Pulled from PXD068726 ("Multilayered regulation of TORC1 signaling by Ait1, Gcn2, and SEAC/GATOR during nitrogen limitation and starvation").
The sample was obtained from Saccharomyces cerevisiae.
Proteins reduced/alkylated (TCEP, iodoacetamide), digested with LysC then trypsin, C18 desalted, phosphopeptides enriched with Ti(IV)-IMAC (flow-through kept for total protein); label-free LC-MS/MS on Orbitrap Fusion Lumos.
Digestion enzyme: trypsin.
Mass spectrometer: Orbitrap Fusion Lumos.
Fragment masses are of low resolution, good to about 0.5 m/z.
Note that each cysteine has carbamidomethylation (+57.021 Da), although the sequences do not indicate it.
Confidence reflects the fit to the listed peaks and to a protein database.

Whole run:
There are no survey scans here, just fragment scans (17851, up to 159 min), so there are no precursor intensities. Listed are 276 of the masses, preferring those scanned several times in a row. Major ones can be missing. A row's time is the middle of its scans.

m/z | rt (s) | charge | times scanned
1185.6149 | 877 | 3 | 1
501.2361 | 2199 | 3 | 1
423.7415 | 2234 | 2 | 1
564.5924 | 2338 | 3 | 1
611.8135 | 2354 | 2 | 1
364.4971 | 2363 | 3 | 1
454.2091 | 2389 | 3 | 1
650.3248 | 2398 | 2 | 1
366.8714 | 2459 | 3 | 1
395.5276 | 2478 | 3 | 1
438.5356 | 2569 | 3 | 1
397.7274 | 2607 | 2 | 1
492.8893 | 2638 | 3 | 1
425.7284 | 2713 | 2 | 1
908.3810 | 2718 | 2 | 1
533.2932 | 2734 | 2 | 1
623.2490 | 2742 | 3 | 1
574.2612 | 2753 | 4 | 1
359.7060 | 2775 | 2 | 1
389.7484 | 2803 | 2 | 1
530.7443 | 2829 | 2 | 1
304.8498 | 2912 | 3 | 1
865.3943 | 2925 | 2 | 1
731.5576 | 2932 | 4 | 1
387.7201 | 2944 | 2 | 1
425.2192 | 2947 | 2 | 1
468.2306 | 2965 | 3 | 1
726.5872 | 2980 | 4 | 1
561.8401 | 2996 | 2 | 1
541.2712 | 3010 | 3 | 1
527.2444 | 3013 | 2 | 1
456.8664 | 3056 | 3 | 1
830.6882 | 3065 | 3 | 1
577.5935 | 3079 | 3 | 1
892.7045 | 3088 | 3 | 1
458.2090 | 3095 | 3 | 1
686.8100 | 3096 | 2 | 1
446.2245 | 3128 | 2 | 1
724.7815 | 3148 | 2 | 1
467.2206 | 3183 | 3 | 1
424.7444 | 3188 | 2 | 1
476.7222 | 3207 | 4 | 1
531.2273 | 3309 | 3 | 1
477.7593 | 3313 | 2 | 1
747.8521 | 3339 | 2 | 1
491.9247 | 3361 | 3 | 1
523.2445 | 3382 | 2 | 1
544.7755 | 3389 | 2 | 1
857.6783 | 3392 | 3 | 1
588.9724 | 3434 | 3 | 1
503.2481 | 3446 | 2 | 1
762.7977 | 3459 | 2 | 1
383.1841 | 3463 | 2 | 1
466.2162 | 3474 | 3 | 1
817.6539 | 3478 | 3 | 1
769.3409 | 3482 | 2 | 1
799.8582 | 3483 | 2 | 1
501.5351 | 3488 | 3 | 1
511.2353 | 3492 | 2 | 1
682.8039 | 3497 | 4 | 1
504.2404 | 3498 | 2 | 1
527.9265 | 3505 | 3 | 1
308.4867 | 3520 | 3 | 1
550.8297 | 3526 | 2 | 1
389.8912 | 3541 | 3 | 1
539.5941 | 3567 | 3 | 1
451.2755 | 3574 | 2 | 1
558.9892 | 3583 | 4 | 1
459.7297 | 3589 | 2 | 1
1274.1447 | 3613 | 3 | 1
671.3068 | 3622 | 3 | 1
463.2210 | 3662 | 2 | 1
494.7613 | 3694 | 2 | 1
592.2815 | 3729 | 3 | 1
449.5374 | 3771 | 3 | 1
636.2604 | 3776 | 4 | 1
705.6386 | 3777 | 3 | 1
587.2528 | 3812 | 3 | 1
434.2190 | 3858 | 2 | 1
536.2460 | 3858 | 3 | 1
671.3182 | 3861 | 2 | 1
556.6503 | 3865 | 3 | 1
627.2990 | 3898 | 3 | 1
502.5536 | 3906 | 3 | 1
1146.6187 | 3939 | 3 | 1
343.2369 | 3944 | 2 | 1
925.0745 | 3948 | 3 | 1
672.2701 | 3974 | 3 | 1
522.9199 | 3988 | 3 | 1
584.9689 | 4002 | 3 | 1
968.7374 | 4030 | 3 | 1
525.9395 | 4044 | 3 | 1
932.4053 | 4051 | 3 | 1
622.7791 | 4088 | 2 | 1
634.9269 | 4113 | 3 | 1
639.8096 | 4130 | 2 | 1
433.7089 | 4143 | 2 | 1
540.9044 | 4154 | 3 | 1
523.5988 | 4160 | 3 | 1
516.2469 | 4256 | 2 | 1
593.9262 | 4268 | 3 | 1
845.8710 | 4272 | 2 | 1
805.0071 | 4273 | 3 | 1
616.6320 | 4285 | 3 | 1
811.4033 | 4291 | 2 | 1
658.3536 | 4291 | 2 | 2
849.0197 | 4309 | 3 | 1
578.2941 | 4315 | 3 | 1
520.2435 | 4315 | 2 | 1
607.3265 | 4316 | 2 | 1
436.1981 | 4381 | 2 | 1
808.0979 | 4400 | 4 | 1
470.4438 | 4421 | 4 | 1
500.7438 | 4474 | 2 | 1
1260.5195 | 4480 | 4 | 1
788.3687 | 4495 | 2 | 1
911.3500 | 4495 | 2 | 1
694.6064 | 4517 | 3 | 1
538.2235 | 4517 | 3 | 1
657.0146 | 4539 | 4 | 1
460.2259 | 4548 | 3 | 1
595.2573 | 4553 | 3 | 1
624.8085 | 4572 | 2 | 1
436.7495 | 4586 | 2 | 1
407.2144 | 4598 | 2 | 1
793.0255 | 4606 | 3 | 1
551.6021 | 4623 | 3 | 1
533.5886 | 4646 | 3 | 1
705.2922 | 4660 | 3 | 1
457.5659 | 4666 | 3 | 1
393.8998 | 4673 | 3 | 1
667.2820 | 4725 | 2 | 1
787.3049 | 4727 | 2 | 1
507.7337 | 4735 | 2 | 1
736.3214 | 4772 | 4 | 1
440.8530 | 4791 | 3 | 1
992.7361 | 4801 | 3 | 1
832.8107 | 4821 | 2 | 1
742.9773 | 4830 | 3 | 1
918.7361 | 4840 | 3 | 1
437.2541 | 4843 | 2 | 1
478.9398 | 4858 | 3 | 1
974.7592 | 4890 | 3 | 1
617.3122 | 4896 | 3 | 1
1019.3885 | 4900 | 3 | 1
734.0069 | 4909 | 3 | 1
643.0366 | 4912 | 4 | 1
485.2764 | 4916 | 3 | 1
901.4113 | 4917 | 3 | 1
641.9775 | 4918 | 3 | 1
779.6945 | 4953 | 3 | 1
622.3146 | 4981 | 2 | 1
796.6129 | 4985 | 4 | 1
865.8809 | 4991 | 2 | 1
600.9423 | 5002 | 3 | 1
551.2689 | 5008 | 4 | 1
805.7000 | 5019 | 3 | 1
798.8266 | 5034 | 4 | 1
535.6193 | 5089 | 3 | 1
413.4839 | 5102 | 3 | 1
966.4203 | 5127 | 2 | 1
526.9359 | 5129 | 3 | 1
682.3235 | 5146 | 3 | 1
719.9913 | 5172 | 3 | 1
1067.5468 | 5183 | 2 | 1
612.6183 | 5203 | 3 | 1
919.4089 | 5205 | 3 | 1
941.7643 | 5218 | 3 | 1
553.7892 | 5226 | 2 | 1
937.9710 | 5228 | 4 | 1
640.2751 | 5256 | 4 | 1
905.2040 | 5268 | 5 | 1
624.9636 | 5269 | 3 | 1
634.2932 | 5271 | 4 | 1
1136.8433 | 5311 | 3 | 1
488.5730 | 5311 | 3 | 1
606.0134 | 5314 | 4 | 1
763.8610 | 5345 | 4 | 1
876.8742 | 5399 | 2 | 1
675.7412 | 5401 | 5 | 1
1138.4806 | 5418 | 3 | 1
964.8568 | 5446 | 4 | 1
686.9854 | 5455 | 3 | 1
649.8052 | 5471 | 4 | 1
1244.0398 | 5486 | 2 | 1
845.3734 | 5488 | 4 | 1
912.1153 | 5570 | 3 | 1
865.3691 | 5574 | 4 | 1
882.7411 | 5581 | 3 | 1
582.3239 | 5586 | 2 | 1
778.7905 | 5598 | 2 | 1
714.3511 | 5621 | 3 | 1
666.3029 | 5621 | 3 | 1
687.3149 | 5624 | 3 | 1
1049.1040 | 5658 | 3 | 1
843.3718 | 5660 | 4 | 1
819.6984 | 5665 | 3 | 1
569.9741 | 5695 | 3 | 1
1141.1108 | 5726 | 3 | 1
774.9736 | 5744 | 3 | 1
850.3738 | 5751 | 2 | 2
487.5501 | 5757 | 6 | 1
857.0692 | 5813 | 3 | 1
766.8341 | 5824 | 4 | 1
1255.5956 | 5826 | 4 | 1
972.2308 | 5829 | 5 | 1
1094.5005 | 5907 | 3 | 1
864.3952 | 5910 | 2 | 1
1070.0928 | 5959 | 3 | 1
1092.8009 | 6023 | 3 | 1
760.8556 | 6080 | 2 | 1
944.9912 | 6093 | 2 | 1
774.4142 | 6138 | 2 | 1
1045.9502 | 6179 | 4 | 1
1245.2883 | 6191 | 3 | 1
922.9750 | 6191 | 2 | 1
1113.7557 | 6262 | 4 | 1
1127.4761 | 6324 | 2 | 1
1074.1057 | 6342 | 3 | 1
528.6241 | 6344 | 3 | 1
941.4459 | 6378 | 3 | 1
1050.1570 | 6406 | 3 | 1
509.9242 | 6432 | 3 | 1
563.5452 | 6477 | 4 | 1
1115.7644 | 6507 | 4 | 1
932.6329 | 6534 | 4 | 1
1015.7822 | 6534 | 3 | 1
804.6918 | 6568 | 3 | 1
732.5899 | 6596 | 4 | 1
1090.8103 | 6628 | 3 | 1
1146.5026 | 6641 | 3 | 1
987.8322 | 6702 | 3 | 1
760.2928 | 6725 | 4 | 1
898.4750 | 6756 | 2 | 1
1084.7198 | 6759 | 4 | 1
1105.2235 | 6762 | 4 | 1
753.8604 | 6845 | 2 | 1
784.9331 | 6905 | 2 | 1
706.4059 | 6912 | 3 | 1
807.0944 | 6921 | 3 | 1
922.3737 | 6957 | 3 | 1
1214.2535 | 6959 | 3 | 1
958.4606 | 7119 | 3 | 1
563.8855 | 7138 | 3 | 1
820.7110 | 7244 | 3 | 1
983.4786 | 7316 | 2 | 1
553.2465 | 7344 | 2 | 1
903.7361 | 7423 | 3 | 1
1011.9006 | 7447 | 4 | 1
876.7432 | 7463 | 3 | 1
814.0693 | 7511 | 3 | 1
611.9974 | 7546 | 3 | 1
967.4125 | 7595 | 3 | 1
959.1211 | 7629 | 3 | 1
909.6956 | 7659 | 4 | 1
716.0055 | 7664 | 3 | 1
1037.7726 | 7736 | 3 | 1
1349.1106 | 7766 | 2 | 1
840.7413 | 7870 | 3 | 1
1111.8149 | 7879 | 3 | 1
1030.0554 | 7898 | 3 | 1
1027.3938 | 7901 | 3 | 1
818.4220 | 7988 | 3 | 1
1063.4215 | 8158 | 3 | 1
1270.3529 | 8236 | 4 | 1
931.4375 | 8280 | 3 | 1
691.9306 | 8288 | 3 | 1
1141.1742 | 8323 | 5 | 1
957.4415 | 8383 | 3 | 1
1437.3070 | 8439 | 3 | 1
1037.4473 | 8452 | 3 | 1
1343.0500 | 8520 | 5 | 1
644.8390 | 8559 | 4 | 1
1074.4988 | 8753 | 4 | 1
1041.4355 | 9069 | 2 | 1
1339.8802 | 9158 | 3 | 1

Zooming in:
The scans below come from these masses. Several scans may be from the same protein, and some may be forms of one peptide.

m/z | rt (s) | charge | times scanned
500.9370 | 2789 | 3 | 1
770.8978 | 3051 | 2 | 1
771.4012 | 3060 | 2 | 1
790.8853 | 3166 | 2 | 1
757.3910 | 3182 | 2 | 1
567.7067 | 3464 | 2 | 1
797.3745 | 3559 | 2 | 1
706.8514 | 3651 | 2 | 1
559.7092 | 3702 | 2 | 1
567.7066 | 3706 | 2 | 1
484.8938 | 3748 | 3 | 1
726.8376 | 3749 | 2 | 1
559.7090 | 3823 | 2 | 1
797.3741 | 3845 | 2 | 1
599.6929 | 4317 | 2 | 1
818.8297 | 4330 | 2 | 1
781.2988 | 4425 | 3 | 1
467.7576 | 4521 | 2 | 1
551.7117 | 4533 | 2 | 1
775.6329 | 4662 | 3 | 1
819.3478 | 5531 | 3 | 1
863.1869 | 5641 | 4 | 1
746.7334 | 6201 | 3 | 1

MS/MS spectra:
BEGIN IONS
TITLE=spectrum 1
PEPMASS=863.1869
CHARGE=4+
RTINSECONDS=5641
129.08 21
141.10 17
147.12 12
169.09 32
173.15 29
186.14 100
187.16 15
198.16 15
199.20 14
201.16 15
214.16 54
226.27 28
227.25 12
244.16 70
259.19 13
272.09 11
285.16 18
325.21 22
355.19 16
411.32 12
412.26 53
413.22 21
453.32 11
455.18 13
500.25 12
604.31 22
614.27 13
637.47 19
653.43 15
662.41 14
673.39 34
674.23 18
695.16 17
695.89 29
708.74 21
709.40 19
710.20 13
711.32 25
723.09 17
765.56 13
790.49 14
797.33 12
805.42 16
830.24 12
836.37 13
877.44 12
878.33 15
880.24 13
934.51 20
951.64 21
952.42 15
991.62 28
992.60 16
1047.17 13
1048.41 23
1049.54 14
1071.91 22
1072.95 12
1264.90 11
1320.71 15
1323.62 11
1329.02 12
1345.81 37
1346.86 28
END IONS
Peak annotations:
129.08: y1-H2O
147.12: y1
186.14: a2
214.16: b2
244.16: y2
285.16: b3
355.19: b4-NH3
412.26: y4
413.22: y4 M+1
500.25: b6
673.39: y13-H3PO4 2+
765.56: y15-H3PO4 2+
934.51: b10-H2O or y17-H2O 2+
1049.54: y9
1071.91: y19 2+ or y20-H3PO4 2+
1264.90: y23-H3PO4 2+
1345.81: y13-H3PO4
1346.86: y13-H3PO4 M+1
Interpretation: NVASGAPVQKEEPEQEEIAPSLPS(+79.97)RNSIPAPK (uncertain); or NVASGAPVQKEEPEQEEIAPS(+79.97)LPSRNSIPAPK (uncertain); or NVASGAPVQKEEPEQEEIAPSLPSRNS(+79.97)IPAPK (outside chance)
The peaks do not settle the modification site.
From: Actin-binding protein (ABP1, P15891)

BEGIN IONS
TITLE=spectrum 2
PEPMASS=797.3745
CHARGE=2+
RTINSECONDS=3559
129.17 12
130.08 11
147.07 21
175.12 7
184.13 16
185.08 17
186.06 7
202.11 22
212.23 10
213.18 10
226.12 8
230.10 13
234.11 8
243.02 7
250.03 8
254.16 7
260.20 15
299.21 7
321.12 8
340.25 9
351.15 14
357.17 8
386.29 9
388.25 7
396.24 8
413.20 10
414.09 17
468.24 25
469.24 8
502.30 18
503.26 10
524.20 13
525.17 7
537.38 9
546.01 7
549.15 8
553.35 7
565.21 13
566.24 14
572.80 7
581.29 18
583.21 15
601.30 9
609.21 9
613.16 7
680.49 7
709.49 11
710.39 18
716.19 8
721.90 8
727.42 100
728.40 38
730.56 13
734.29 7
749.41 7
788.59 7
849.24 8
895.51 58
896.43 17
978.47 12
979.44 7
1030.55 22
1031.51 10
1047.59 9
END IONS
Peak annotations:
129.17: y1-H2O
147.07: y1
202.11: a2
230.10: b2
260.20: y2
299.21: b3-H2O
388.25: y3
413.20: b4-H2O
414.09: b4-NH3
502.30: y4
601.30: b6-H3PO4
709.49: y6-H2O
710.39: y6-NH3
727.42: y6
728.40: y6 M+1
788.59: precursor-H2O 2+
849.24: b8-H2O
895.51: y8
896.43: y8 M+1
978.47: y9-H3PO4
979.44: y9-H3PO4 M+1
Interpretation: QTSNST(+79.97)PAPQNQIK (favoured); or QTSNS(+79.97)TPAPQNQIK (outside chance); or QTS(+79.97)NSTPAPQNQIK (outside chance)
The peaks do not settle the modification site.
From: Vesicle-associated membrane protein-associated protein SCS2 (SCS2, P40075)

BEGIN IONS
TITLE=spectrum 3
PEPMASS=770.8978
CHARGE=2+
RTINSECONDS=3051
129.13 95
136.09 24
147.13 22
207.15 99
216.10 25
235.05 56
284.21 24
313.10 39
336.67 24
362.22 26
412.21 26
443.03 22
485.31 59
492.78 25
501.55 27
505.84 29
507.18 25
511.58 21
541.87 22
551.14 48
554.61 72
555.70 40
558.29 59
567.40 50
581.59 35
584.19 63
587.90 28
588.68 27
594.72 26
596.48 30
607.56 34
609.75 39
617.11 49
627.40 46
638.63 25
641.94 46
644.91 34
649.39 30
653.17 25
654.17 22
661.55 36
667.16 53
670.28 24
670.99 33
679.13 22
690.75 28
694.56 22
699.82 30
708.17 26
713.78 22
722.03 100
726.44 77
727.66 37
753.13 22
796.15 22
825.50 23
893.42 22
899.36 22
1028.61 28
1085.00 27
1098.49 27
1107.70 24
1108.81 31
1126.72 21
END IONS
Peak annotations:
129.13: y1-H2O
147.13: y1
207.15: a2
235.05: b2
362.22: y3
505.84: y10-H3PO4 2+
511.58: y9 2+
554.61: y11-H3PO4 2+ or y10 2+
558.29: y5
722.03: precursor-H3PO4 2+
726.44: y7
893.42: y8
1107.70: y11-H3PO4
1108.81: y10
Interpretation: SFTPSKS(+79.97)PAPVSKK (probable); or SFTPS(+79.97)KSPAPVSKK (outside chance); or SFT(+79.97)PSKSPAPVSKK (outside chance)
The peaks do not settle the modification site.
From: Actin-binding protein (ABP1, P15891)

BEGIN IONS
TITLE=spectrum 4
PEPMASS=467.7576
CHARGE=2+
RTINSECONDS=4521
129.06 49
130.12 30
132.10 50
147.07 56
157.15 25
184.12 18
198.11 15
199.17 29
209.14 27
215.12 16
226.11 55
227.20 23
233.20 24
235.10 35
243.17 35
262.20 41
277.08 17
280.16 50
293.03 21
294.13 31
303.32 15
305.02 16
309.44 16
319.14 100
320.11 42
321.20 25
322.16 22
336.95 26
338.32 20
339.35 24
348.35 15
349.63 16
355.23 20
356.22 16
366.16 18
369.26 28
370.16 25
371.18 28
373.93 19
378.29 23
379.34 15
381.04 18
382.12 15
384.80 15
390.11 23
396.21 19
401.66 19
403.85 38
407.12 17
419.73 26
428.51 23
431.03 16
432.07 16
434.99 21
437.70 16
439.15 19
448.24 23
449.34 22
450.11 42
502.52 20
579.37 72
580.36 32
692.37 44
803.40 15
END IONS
Peak annotations:
129.06: y1-H2O
147.07: y1
215.12: a2
226.11: b2-NH3
243.17: b2
262.20: y2
319.14: y3
356.22: b3
448.24: y4-H2O
579.37: y5
580.36: y5 M+1
692.37: y6
803.40: y7-NH3
Interpretation: NQIIFGDK (secure)
From: Proline dehydrogenase, mitochondrial (PUT1, P09368)

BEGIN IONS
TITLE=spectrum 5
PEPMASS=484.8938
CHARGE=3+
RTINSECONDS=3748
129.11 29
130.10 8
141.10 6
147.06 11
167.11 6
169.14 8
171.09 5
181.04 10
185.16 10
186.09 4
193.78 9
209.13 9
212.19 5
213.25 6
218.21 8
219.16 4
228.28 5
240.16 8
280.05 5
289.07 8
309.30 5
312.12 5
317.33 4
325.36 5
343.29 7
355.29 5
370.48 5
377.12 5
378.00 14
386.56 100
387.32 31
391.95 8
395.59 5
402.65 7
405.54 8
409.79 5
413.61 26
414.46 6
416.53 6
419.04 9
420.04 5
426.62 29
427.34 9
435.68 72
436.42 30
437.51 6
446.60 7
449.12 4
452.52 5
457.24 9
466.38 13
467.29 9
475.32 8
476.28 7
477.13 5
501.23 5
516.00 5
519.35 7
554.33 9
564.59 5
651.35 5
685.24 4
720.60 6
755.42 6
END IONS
Peak annotations:
129.11: y1-H2O
147.06: y1
193.78: y4 2+
209.13: b2-H2O
218.21: y2
289.07: y3
386.56: y4
457.24: y5
554.33: y6
Interpretation: EPVKT(+79.97)PS(+79.97)PAPAAK (secure)
From: Actin-binding protein (ABP1, P15891)

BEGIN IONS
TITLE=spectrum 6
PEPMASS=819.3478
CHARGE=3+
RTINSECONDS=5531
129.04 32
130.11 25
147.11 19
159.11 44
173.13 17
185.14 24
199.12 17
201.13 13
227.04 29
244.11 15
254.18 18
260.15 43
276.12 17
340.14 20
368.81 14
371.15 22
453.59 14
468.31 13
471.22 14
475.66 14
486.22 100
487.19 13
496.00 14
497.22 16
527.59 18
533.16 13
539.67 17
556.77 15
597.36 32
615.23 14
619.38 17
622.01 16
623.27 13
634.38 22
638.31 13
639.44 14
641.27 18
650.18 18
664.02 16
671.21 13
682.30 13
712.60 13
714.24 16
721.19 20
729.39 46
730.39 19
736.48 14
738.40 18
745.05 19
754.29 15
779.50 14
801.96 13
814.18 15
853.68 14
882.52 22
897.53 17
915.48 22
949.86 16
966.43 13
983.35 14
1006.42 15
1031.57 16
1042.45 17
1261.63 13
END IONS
Peak annotations:
129.04: y1-H2O
147.11: y1
159.11: Imm-W
173.13: a2
201.13: b2
260.15: y2
340.14: a3
468.31: y4-H2O
486.22: y4
487.19: y4 M+1
597.36: y5-H2O
615.23: y5
623.27: b5
639.44: b6-H3PO4
729.39: y6
730.39: y6 M+1
736.48: y12-H2O 2+
754.29: b7-H3PO4
915.48: y7
966.43: b8 or y16 2+
Interpretation: ISS(+79.97)RVNDNNDDDDWNEPELK selected as M+1 (favoured); or IS(+79.97)SRVNDNNDDDDWNEPELK selected as M+1 (outside chance)
The peaks do not settle the modification site.
From: Actin-binding protein (ABP1, P15891)

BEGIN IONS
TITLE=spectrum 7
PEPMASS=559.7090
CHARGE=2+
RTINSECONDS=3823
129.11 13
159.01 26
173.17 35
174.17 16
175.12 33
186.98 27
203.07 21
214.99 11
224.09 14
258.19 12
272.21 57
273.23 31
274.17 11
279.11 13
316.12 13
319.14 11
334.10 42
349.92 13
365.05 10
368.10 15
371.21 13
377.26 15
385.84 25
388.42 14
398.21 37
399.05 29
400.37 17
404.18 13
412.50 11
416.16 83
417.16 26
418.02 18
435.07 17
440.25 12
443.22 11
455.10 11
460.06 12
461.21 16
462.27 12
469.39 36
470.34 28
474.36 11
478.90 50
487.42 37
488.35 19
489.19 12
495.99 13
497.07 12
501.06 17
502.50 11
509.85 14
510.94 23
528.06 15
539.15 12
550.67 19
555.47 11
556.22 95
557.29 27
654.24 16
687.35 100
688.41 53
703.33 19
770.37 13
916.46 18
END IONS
Peak annotations:
159.01: a2
175.12: y1
186.98: b2
316.12: b3-H2O
319.14: y3
334.10: b3
416.16: y4
417.16: y4 M+1
487.42: y5
510.94: precursor-H3PO4 2+
550.67: precursor-H2O 2+
556.22: y6-H3PO4
557.29: y6-H3PO4 M+1
654.24: y6
687.35: y7-H3PO4
688.41: y7-H3PO4 M+1
703.33: b6
Interpretation: DAM(+15.99)MS(+79.97)APGSR (probable)
From: ATP-dependent RNA helicase DED1 (DED1, P06634)

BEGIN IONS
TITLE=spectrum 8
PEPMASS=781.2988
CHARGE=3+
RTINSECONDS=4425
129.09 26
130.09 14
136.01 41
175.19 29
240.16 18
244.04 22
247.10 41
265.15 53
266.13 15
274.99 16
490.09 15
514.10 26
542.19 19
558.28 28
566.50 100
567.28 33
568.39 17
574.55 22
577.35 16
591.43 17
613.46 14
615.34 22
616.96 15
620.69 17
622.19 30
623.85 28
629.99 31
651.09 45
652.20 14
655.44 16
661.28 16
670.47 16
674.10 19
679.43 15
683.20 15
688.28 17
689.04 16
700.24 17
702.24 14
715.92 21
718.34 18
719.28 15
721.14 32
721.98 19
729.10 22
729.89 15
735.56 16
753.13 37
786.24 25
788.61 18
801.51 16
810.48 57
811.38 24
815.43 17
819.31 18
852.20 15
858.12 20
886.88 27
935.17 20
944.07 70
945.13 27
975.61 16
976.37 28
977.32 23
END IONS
Peak annotations:
136.01: Imm-Y
175.19: y1
265.15: a2
566.50: y9 2+
577.35: y5
623.85: y10 2+
651.09: y16-H3PO4 3+
688.28: y11 2+
753.13: y12 2+
810.48: y13 2+
815.43: y7
Interpretation: EYDS(+79.97)M(+15.99)DEEDCRHTMSAIR selected as M+1 (favoured); or EY(+79.97)DSM(+15.99)DEEDCRHTMSAIR selected as M+1 (outside chance)
The peaks do not settle the modification site.
From: Chromo domain-containing protein 1 (CHD1, P32657)

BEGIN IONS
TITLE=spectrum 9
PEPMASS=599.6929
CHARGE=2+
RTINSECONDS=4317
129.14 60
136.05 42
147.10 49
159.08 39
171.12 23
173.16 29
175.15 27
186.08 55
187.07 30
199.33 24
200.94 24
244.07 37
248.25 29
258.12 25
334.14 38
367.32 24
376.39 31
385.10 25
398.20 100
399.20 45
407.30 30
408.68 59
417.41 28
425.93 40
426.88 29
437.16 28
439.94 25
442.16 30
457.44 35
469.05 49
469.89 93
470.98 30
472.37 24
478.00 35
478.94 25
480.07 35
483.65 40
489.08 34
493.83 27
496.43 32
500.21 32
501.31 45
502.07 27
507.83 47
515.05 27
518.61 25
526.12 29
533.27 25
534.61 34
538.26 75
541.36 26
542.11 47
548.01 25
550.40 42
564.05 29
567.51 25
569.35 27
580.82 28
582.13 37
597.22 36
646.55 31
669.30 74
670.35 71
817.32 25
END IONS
Relative to scan 7, the neutral mass is about 79.97 Da heavier. The peaks in common include that scan's b3 and y1. Moved by the same mass: scan 7's y4 to 496.43.
Peak annotations:
159.08: a2
175.15: y1
244.07: y2-H3PO4
334.14: b3
398.20: y4-H3PO4
437.16: a4
496.43: y4
550.40: precursor-H3PO4 2+
Interpretation: DAM(+15.99)MS(+79.97)APGS(+79.97)R (probable); or DAMM(+15.99)S(+79.97)APGS(+79.97)R (outside chance)
The peaks do not settle the modification site.
From: ATP-dependent RNA helicase DED1 (DED1, P06634)

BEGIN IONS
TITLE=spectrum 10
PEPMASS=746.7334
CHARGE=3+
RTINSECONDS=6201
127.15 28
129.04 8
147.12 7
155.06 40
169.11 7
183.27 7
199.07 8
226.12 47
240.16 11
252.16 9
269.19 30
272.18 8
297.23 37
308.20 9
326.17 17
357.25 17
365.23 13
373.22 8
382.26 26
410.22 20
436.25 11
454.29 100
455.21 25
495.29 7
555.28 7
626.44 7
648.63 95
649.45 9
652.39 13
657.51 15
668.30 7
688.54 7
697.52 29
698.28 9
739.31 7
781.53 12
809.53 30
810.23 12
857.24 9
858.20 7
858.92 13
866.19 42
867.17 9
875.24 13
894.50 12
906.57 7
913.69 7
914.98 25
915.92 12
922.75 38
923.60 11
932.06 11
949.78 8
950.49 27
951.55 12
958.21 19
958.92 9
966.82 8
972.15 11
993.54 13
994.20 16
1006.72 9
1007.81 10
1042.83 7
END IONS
Peak annotations:
127.15: a2
129.04: y1-H2O
147.12: y1
155.06: b2
226.12: b3
269.19: a4
297.23: b4
357.25: y3
382.26: a5
410.22: b5
436.25: y4-H2O
454.29: y4
455.21: y4 M+1
495.29: a6
555.28: y5
652.39: y6
739.31: y7
809.53: y15-H3PO4 2+
858.92: y15 2+
866.19: y16-H3PO4 2+
914.98: y16 2+
922.75: y17-H3PO4 2+
950.49: y9
951.55: y9 M+1
958.21: y18-H3PO4 2+
993.54: y19-H3PO4 2+
1042.83: y19 2+
Interpretation: GPAALINNTRLS(+79.97)PNSPTPPLK (probable)
From: Chromo domain-containing protein 1 (CHD1, P32657)

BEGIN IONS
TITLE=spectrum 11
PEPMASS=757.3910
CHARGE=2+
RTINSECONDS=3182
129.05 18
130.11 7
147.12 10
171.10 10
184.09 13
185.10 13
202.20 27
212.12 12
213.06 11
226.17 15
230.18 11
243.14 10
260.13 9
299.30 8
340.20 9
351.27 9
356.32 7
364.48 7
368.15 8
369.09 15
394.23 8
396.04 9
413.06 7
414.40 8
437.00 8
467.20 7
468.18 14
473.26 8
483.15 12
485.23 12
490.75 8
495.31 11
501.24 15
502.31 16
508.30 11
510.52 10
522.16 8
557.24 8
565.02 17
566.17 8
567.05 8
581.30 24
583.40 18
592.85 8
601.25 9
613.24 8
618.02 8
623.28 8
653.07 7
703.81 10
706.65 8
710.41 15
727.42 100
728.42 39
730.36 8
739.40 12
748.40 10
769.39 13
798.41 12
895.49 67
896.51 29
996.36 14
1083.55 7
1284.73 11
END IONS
Peak annotations:
129.05: y1-H2O
147.12: y1
202.20: a2
212.12: b2-H2O
230.18: b2
243.14: y2-NH3
260.13: y2
413.06: b4-H2O
485.23: y4-NH3
501.24: b5-NH3
502.31: y4
601.25: b6-H2O
613.24: y5-NH3
710.41: y6-NH3
727.42: y6
728.42: y6 M+1
748.40: precursor-H2O 2+
769.39: b8-H2O
798.41: y7
895.49: y8
896.51: y8 M+1
1083.55: y10
1284.73: y12
Interpretation: QTSNSTPAPQNQIK (secure)
From: Vesicle-associated membrane protein-associated protein SCS2 (SCS2, P40075)

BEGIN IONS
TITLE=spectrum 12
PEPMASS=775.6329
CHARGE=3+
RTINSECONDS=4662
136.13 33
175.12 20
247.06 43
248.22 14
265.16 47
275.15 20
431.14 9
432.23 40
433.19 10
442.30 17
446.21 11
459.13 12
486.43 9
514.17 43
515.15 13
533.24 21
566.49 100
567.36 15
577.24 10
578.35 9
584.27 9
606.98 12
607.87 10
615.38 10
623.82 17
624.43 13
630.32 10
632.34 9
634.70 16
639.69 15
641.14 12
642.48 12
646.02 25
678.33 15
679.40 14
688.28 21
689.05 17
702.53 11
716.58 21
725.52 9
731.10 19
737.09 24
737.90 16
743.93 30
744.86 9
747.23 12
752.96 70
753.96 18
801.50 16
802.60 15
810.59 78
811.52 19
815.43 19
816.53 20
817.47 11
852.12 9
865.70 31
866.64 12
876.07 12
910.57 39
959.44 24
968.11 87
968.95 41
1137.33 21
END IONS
Peak annotations:
136.13: Imm-Y
175.12: y1
265.16: a2
275.15: b2-H2O
446.21: y4
486.43: y8 2+
566.49: y9 2+
577.24: y5
623.82: y10 2+ or b15-H3PO4 3+
678.33: y6
688.28: y11 2+ or b5-H2O
752.96: y12 2+
810.59: y13 2+
815.43: y7
865.70: b13-H2O 2+
876.07: y14 2+
910.57: y15-H3PO4 2+
959.44: y15 2+
968.11: y16-H3PO4 2+
Interpretation: EYDS(+79.97)MDEEDCRHTMSAIR (secure)
From: Chromo domain-containing protein 1 (CHD1, P32657)

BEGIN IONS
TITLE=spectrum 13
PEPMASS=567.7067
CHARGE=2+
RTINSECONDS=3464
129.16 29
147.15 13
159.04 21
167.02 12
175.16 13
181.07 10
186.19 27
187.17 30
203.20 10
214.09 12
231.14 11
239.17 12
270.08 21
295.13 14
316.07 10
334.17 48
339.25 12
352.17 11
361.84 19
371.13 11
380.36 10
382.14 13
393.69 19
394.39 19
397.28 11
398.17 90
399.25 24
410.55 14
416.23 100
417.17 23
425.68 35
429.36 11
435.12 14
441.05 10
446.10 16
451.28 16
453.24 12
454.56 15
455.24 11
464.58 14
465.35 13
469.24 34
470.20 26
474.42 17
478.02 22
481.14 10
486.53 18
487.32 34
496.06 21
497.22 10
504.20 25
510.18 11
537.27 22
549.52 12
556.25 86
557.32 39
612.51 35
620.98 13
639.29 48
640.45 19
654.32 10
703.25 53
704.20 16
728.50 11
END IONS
Against scan 7, the neutral mass is about 16.00 Da heavier. Recurring here: scan 7's b2, b3, y1, y4, y5 and y6.
Peak annotations:
159.04: a2
175.16: y1
187.17: b2
316.07: b3-H2O
334.17: b3
416.23: y4
417.17: y4 M+1
425.68: y8-H3PO4 2+
453.24: a4
481.14: b4
487.32: y5
556.25: y6-H3PO4
557.32: y6-H3PO4 M+1
654.32: y6
703.25: y7-H3PO4
704.20: y7-H3PO4 M+1
Interpretation: DAM(+15.99)M(+15.99)S(+79.97)APGSR (probable)
From: ATP-dependent RNA helicase DED1 (DED1, P06634)

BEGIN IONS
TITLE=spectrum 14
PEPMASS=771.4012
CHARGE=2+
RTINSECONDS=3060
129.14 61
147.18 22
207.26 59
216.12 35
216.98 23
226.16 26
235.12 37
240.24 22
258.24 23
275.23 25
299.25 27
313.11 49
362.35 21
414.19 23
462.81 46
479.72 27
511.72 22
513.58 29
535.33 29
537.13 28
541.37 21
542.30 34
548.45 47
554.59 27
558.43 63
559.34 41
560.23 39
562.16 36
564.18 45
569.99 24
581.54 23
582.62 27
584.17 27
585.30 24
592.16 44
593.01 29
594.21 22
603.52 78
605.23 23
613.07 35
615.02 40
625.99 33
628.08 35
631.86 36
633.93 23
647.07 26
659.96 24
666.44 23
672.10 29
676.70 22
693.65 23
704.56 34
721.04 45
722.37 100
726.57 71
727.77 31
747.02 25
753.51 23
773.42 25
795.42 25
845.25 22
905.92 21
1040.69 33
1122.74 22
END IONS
Peak annotations:
129.14: y1-H2O
147.18: y1
207.26: a2
235.12: b2
258.24: y2-NH3
275.23: y2
362.35: y3
541.37: y5-NH3 or b11-H3PO4 2+
558.43: y5
603.52: y11 2+
633.93: b12 2+
722.37: precursor-H3PO4 2+
726.57: y7
795.42: y8-H3PO4
Interpretation: SFTPSKS(+79.97)PAPVSKK selected as M+1 (favoured); or SFTPS(+79.97)KSPAPVSKK selected as M+1 (outside chance); or SFT(+79.97)PSKSPAPVSKK selected as M+1 (outside chance)
The peaks do not settle the modification site.
From: Actin-binding protein (ABP1, P15891)

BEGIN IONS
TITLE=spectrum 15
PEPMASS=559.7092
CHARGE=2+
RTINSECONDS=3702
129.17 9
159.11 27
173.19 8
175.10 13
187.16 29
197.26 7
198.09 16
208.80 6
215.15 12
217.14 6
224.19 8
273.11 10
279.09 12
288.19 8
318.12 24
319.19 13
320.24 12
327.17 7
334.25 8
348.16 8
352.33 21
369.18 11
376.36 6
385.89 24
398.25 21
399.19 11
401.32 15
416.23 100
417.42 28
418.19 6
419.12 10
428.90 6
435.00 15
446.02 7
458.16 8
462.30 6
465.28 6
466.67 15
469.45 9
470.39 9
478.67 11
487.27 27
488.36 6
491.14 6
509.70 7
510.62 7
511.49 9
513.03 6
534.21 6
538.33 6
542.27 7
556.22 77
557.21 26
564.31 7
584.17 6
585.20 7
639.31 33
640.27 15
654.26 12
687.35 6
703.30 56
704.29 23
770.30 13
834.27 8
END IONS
The same precursor as scan 7, but 2 min earlier. A modification may sit on another residue here, which would move the fragments between the two sites. Shared peaks include scan 7's b2, y1, y3, y4, y5 and y6.
Peak annotations:
159.11: a2
175.10: y1
187.16: b2
318.12: b3
319.19: y3
352.33: y7-H3PO4 2+
398.25: y4-H2O
401.32: y7 2+
416.23: y4
417.42: y4 M+1
465.28: b4
466.67: y8 2+
487.27: y5
488.36: y5 M+1
534.21: b5-H3PO4
556.22: y6-H3PO4
557.21: y6-H3PO4 M+1
654.26: y6
703.30: y7-H3PO4
704.29: y7-H3PO4 M+1
834.27: y8-H3PO4
Interpretation: DAMM(+15.99)S(+79.97)APGSR (uncertain); or DAM(+15.99)MS(+79.97)APGSR (uncertain)
The peaks do not settle the modification site.
From: ATP-dependent RNA helicase DED1 (DED1, P06634)

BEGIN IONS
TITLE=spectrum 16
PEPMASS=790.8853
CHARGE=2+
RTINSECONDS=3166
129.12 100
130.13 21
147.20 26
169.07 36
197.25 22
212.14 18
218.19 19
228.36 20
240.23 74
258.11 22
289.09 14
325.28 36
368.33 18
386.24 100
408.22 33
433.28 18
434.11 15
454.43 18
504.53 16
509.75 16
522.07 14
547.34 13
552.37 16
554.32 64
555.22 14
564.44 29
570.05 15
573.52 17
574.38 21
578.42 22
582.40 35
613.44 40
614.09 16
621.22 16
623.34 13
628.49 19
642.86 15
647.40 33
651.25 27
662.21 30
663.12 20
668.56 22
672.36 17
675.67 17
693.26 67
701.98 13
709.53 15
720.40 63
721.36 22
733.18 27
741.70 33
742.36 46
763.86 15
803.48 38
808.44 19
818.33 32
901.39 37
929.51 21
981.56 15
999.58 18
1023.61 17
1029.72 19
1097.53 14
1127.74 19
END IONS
Against scan 5, this peptide measures about 128.10 Da heavier. Recurring here: scan 5's y1, y2, y3, y4 and y6.
Peak annotations:
129.12: y1-H2O
147.20: y1
218.19: y2
240.23: b2-H2O
258.11: b2
289.09: y3
386.24: y4
554.32: y6
555.22: y6 M+1
564.44: b5-H2O or y10 2+
582.40: b5
613.44: y12-H3PO4 2+
623.34: y7-H3PO4
662.21: y12 2+
720.40: y8-H3PO4
721.36: y7
742.36: precursor-H3PO4 2+
818.33: y8
901.39: y9-H3PO4
929.51: b8-H3PO4
1097.53: b10-H3PO4
Interpretation: KEPVKT(+79.97)PS(+79.97)PAPAAK (secure)
From: Actin-binding protein (ABP1, P15891)

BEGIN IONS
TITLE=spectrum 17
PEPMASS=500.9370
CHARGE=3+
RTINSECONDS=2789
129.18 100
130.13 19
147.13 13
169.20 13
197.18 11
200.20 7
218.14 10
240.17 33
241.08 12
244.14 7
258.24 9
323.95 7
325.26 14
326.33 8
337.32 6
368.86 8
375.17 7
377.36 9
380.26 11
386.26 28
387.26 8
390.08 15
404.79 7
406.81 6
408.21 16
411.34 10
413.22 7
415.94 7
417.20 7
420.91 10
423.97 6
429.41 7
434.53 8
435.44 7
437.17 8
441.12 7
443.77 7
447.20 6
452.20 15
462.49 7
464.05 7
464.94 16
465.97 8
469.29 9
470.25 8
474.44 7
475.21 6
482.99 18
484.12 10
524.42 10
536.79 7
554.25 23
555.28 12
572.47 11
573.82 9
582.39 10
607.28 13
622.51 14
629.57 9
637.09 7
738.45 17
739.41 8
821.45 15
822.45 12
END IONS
Relative to scan 16, this peptide measures about 79.97 Da lighter. The peaks in common include that scan's b2, b5, y1, y2, y4 and y6. Shifted by that mass, divided by the ion's charge: scan 16's y8 to 738.45, y12 2+ to 622.51.
Peak annotations:
129.18: y1-H2O
147.13: y1
200.20: y2-H2O
218.14: y2
240.17: b2-H2O
258.24: b2
386.26: y4
387.26: y4 M+1
411.34: y9-H3PO4 2+
524.42: y10 2+
554.25: y6
573.82: y11 2+
582.39: b5
607.28: b11 2+
622.51: y12 2+
738.45: y8
739.41: y8 M+1
821.45: y9-H3PO4
Interpretation: KEPVKT(+79.97)PSPAPAAK (probable); or KEPVKTPS(+79.97)PAPAAK (outside chance)
The peaks do not settle the modification site.
From: Actin-binding protein (ABP1, P15891)

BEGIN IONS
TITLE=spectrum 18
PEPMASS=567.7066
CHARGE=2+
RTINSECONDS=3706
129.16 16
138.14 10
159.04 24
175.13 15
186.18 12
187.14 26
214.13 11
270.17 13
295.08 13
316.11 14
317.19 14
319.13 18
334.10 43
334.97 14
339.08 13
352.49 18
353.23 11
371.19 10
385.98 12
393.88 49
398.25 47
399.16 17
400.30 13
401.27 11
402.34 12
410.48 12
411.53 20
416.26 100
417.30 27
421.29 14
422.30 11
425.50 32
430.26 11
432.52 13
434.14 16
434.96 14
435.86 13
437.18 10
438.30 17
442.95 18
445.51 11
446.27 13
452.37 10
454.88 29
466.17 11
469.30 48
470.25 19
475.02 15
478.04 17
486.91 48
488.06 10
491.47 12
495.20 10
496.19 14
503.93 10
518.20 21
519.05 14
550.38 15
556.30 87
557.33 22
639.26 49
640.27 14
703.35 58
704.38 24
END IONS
Same precursor as scan 13, but 4 min later. The peaks in common include scan 13's b2, b3, y1 and y4.
Peak annotations:
159.04: a2
175.13: y1
187.14: b2
316.11: b3-H2O
319.13: y3
334.10: b3
398.25: y4-H2O
416.26: y4
417.30: y4 M+1
556.30: y6-H3PO4
557.33: y6-H3PO4 M+1
703.35: y7-H3PO4
704.38: y7-H3PO4 M+1
Interpretation: DAM(+15.99)M(+15.99)S(+79.97)APGSR (probable); or DAM(+15.99)M(+15.99)SAPGS(+79.97)R (outside chance)
The peaks do not settle the modification site.
From: ATP-dependent RNA helicase DED1 (DED1, P06634)

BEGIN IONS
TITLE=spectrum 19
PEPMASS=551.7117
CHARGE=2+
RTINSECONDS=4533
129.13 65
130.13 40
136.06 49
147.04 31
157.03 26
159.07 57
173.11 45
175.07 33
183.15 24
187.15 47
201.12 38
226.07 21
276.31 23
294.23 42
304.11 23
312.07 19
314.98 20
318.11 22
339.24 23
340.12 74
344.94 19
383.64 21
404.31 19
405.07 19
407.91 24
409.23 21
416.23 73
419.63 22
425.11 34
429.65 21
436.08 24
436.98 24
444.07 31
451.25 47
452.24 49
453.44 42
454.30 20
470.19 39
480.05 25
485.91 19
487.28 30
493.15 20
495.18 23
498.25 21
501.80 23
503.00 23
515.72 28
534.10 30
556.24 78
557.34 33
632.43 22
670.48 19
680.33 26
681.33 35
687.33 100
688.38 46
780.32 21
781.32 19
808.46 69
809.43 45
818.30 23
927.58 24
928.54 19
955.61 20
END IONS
Against scan 7, this peptide measures about 15.99 Da lighter. The peaks in common include that scan's b2, y1, y4 and y5. Moved by the same mass: scan 7's b3 to 318.11.
Peak annotations:
159.07: a2
175.07: y1
187.15: b2
318.11: b3
416.23: y4
487.28: y5
503.00: precursor-H3PO4 2+
556.24: y6-H3PO4
557.34: y6-H3PO4 M+1
687.33: y7-H3PO4 or b6
818.30: y8-H3PO4
Interpretation: DAMMS(+79.97)APGSR (secure)
From: ATP-dependent RNA helicase DED1 (DED1, P06634)

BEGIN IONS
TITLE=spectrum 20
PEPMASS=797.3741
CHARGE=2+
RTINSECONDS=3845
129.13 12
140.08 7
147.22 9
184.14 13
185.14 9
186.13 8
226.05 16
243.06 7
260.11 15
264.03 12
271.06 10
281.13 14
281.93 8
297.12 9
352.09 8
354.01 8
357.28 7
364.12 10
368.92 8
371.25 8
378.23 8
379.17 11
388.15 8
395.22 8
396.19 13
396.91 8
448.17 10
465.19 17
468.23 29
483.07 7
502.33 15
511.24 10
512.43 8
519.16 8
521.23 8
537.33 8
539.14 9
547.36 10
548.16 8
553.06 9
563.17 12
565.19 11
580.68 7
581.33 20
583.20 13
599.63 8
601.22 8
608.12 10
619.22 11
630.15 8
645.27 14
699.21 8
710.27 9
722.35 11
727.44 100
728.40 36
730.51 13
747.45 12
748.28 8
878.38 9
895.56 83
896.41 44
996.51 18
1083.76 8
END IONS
Against scan 11, the neutral mass is about 79.97 Da heavier. Shared peaks include scan 11's y1, y2, y4, y6, y8 and y10.
Peak annotations:
129.13: y1-H2O
147.22: y1
260.11: y2
371.25: y3-NH3
379.17: b3-H2O
388.15: y3
483.07: a4
502.33: y4
511.24: b4
599.63: y11 2+
601.22: b6-H3PO4
699.21: b6
727.44: y6
728.40: y6 M+1
895.56: y8
896.41: y8 M+1
996.51: y9
1083.76: y10
Interpretation: QT(+79.97)SNSTPAPQNQIK (favoured); or QTS(+79.97)NSTPAPQNQIK (outside chance)
The peaks do not settle the modification site.
From: Vesicle-associated membrane protein-associated protein SCS2 (SCS2, P40075)

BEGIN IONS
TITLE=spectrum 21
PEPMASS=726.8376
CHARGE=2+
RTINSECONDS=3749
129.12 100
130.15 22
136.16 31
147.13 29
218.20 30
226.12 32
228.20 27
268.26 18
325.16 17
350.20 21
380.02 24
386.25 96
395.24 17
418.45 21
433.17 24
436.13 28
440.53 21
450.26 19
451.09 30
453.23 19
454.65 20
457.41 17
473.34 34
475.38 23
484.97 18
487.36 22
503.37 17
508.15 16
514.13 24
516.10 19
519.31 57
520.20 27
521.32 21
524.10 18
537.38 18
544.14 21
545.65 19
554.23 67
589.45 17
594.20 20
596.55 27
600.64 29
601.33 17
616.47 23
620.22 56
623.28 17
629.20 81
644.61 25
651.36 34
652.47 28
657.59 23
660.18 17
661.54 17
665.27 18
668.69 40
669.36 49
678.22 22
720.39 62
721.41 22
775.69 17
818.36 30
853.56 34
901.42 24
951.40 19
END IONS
The same neutral mass as scan 5, at another charge and at about the same time. The peaks in common include scan 5's y1, y2, y4, y5 and y6.
Peak annotations:
129.12: y1-H2O
147.13: y1
218.20: y2
386.25: y4
457.41: y5
537.38: b5-H3PO4 or y6-NH3
554.23: y6
623.28: y7-H3PO4
720.39: y8-H3PO4
818.36: y8
901.42: y9-H3PO4
Interpretation: EPVKT(+79.97)PS(+79.97)PAPAAK (secure)
From: Actin-binding protein (ABP1, P15891)

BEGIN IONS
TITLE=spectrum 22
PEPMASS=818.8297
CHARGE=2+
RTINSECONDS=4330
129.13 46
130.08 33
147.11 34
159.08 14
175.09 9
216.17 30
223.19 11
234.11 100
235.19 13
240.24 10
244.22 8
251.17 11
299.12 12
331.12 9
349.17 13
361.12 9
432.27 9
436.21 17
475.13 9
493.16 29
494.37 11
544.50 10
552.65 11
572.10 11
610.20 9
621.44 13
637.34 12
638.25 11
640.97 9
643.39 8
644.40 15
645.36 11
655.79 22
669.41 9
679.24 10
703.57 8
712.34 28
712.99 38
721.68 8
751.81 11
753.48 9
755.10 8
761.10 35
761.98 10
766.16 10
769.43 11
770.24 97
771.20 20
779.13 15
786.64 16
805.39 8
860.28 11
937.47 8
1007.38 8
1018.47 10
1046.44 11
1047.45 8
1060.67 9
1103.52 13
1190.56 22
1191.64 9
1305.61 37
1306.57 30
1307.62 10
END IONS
Peak annotations:
129.13: y1-H2O
147.11: y1
159.08: Imm-W
216.17: y2-H2O
234.11: y2
299.12: b3-H3PO4
331.12: y3-H2O
349.17: y3
436.21: y4
493.16: y5
679.24: y6
712.34: y14-H3PO4 2+
761.10: y14 2+
770.24: precursor-H3PO4 2+
805.39: y8-H2O
860.28: b9-H3PO4
937.47: y10
1046.44: b10-H3PO4
1047.45: b10-H3PO4 M+1
1103.52: b11-H3PO4
1190.56: b12-H3PO4
1191.64: b12-H3PO4 M+1
1305.61: b13-H3PO4
1306.57: b13-H3PO4 M+1
Interpretation: DNS(+79.97)FRGGSGWGSDSK (favoured); or DNSFRGGS(+79.97)GWGSDSK (outside chance)
The peaks do not settle the modification site.
From: ATP-dependent RNA helicase DED1 (DED1, P06634)

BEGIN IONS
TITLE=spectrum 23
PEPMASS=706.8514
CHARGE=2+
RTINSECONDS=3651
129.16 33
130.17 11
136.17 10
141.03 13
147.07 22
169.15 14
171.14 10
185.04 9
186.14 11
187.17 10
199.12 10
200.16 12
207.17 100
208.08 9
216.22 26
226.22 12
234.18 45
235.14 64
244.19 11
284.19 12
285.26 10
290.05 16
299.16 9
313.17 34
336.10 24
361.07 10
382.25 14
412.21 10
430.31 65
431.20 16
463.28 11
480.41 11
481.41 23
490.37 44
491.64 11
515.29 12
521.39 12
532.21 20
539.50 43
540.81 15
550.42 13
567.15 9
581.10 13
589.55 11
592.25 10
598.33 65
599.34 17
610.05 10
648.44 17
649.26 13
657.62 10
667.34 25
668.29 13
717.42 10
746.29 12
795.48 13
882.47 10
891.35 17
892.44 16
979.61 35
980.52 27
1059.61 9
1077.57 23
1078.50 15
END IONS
Compared with scan 3, this peptide measures about 128.09 Da lighter. Shared peaks include scan 3's b2 and y1. Moved by the same mass: that scan's y3 to 234.18 (y2 here), y5 to 430.31 (y4 here), y7 to 598.33 (y6 here), y10 to 980.52 (y9 here).
Peak annotations:
129.16: y1-H2O
147.07: y1
207.17: a2
234.18: y2
235.14: b2
336.10: b3
430.31: y4
431.20: y4 M+1
490.37: y10-H3PO4 2+
539.50: y10 2+
540.81: y11-H3PO4 2+ or b10 2+
598.33: y6
599.34: y6 M+1
648.44: b6
667.34: y7-H3PO4
668.29: y7-H3PO4 M+1
717.42: b7-H3PO4
795.48: y8-H3PO4
882.47: y9-H3PO4
979.61: y10-H3PO4
980.52: y9
1077.57: y10
1078.50: y10 M+1
Interpretation: SFTPSKS(+79.97)PAPVSK (secure)
From: Actin-binding protein (ABP1, P15891)

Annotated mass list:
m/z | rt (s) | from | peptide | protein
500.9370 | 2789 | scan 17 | KEPVKT(+79.97)PSPAPAAK (site uncertain) | ABP1
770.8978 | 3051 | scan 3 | SFTPSKS(+79.97)PAPVSKK (site uncertain) | ABP1
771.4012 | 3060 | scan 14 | SFTPSKS(+79.97)PAPVSKK selected as M+1 (site uncertain) | ABP1
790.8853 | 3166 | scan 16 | KEPVKT(+79.97)PS(+79.97)PAPAAK | ABP1
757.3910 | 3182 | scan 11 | QTSNSTPAPQNQIK | SCS2
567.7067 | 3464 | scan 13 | DAM(+15.99)M(+15.99)S(+79.97)APGSR | DED1
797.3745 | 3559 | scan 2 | QTSNST(+79.97)PAPQNQIK (site uncertain) | SCS2
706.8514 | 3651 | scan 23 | SFTPSKS(+79.97)PAPVSK | ABP1
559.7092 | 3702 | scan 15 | DAMM(+15.99)S(+79.97)APGSR (site uncertain) | DED1
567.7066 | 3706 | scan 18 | DAM(+15.99)M(+15.99)S(+79.97)APGSR (site uncertain) | DED1
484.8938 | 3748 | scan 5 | EPVKT(+79.97)PS(+79.97)PAPAAK | ABP1
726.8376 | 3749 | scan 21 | EPVKT(+79.97)PS(+79.97)PAPAAK | ABP1
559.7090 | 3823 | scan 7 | DAM(+15.99)MS(+79.97)APGSR | DED1
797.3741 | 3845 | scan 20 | QT(+79.97)SNSTPAPQNQIK (site uncertain) | SCS2
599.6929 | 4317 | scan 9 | DAM(+15.99)MS(+79.97)APGS(+79.97)R (site uncertain) | DED1
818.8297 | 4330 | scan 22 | DNS(+79.97)FRGGSGWGSDSK (site uncertain) | DED1
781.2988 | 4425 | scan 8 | EYDS(+79.97)M(+15.99)DEEDCRHTMSAIR selected as M+1 (site uncertain) | CHD1
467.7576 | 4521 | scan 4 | NQIIFGDK | PUT1
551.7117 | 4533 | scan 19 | DAMMS(+79.97)APGSR | DED1
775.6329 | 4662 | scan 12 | EYDS(+79.97)MDEEDCRHTMSAIR | CHD1
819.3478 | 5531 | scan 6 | ISS(+79.97)RVNDNNDDDDWNEPELK selected as M+1 (site uncertain) | ABP1
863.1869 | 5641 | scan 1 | NVASGAPVQKEEPEQEEIAPSLPS(+79.97)RNSIPAPK (site uncertain) | ABP1
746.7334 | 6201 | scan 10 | GPAALINNTRLS(+79.97)PNSPTPPLK | CHD1

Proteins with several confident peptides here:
- Scans 1, 3, 5, 6, 14, 16, 17, 21 and 23: 6 peptides of Actin-binding protein (ABP1, P15891). These scans cover residues 163-209 and 455-486 of its 592 residues.
- Scans 7, 9, 13, 15, 18, 19 and 22: 2 peptides of ATP-dependent RNA helicase DED1 (DED1, P06634). These scans cover residues 531-540 and 574-588 of its 604 residues.
- Scans 8, 10 and 12: 2 peptides of Chromo domain-containing protein 1 (CHD1, P32657). These scans cover residues 1325-1345 and 1369-1386 of its 1468 residues.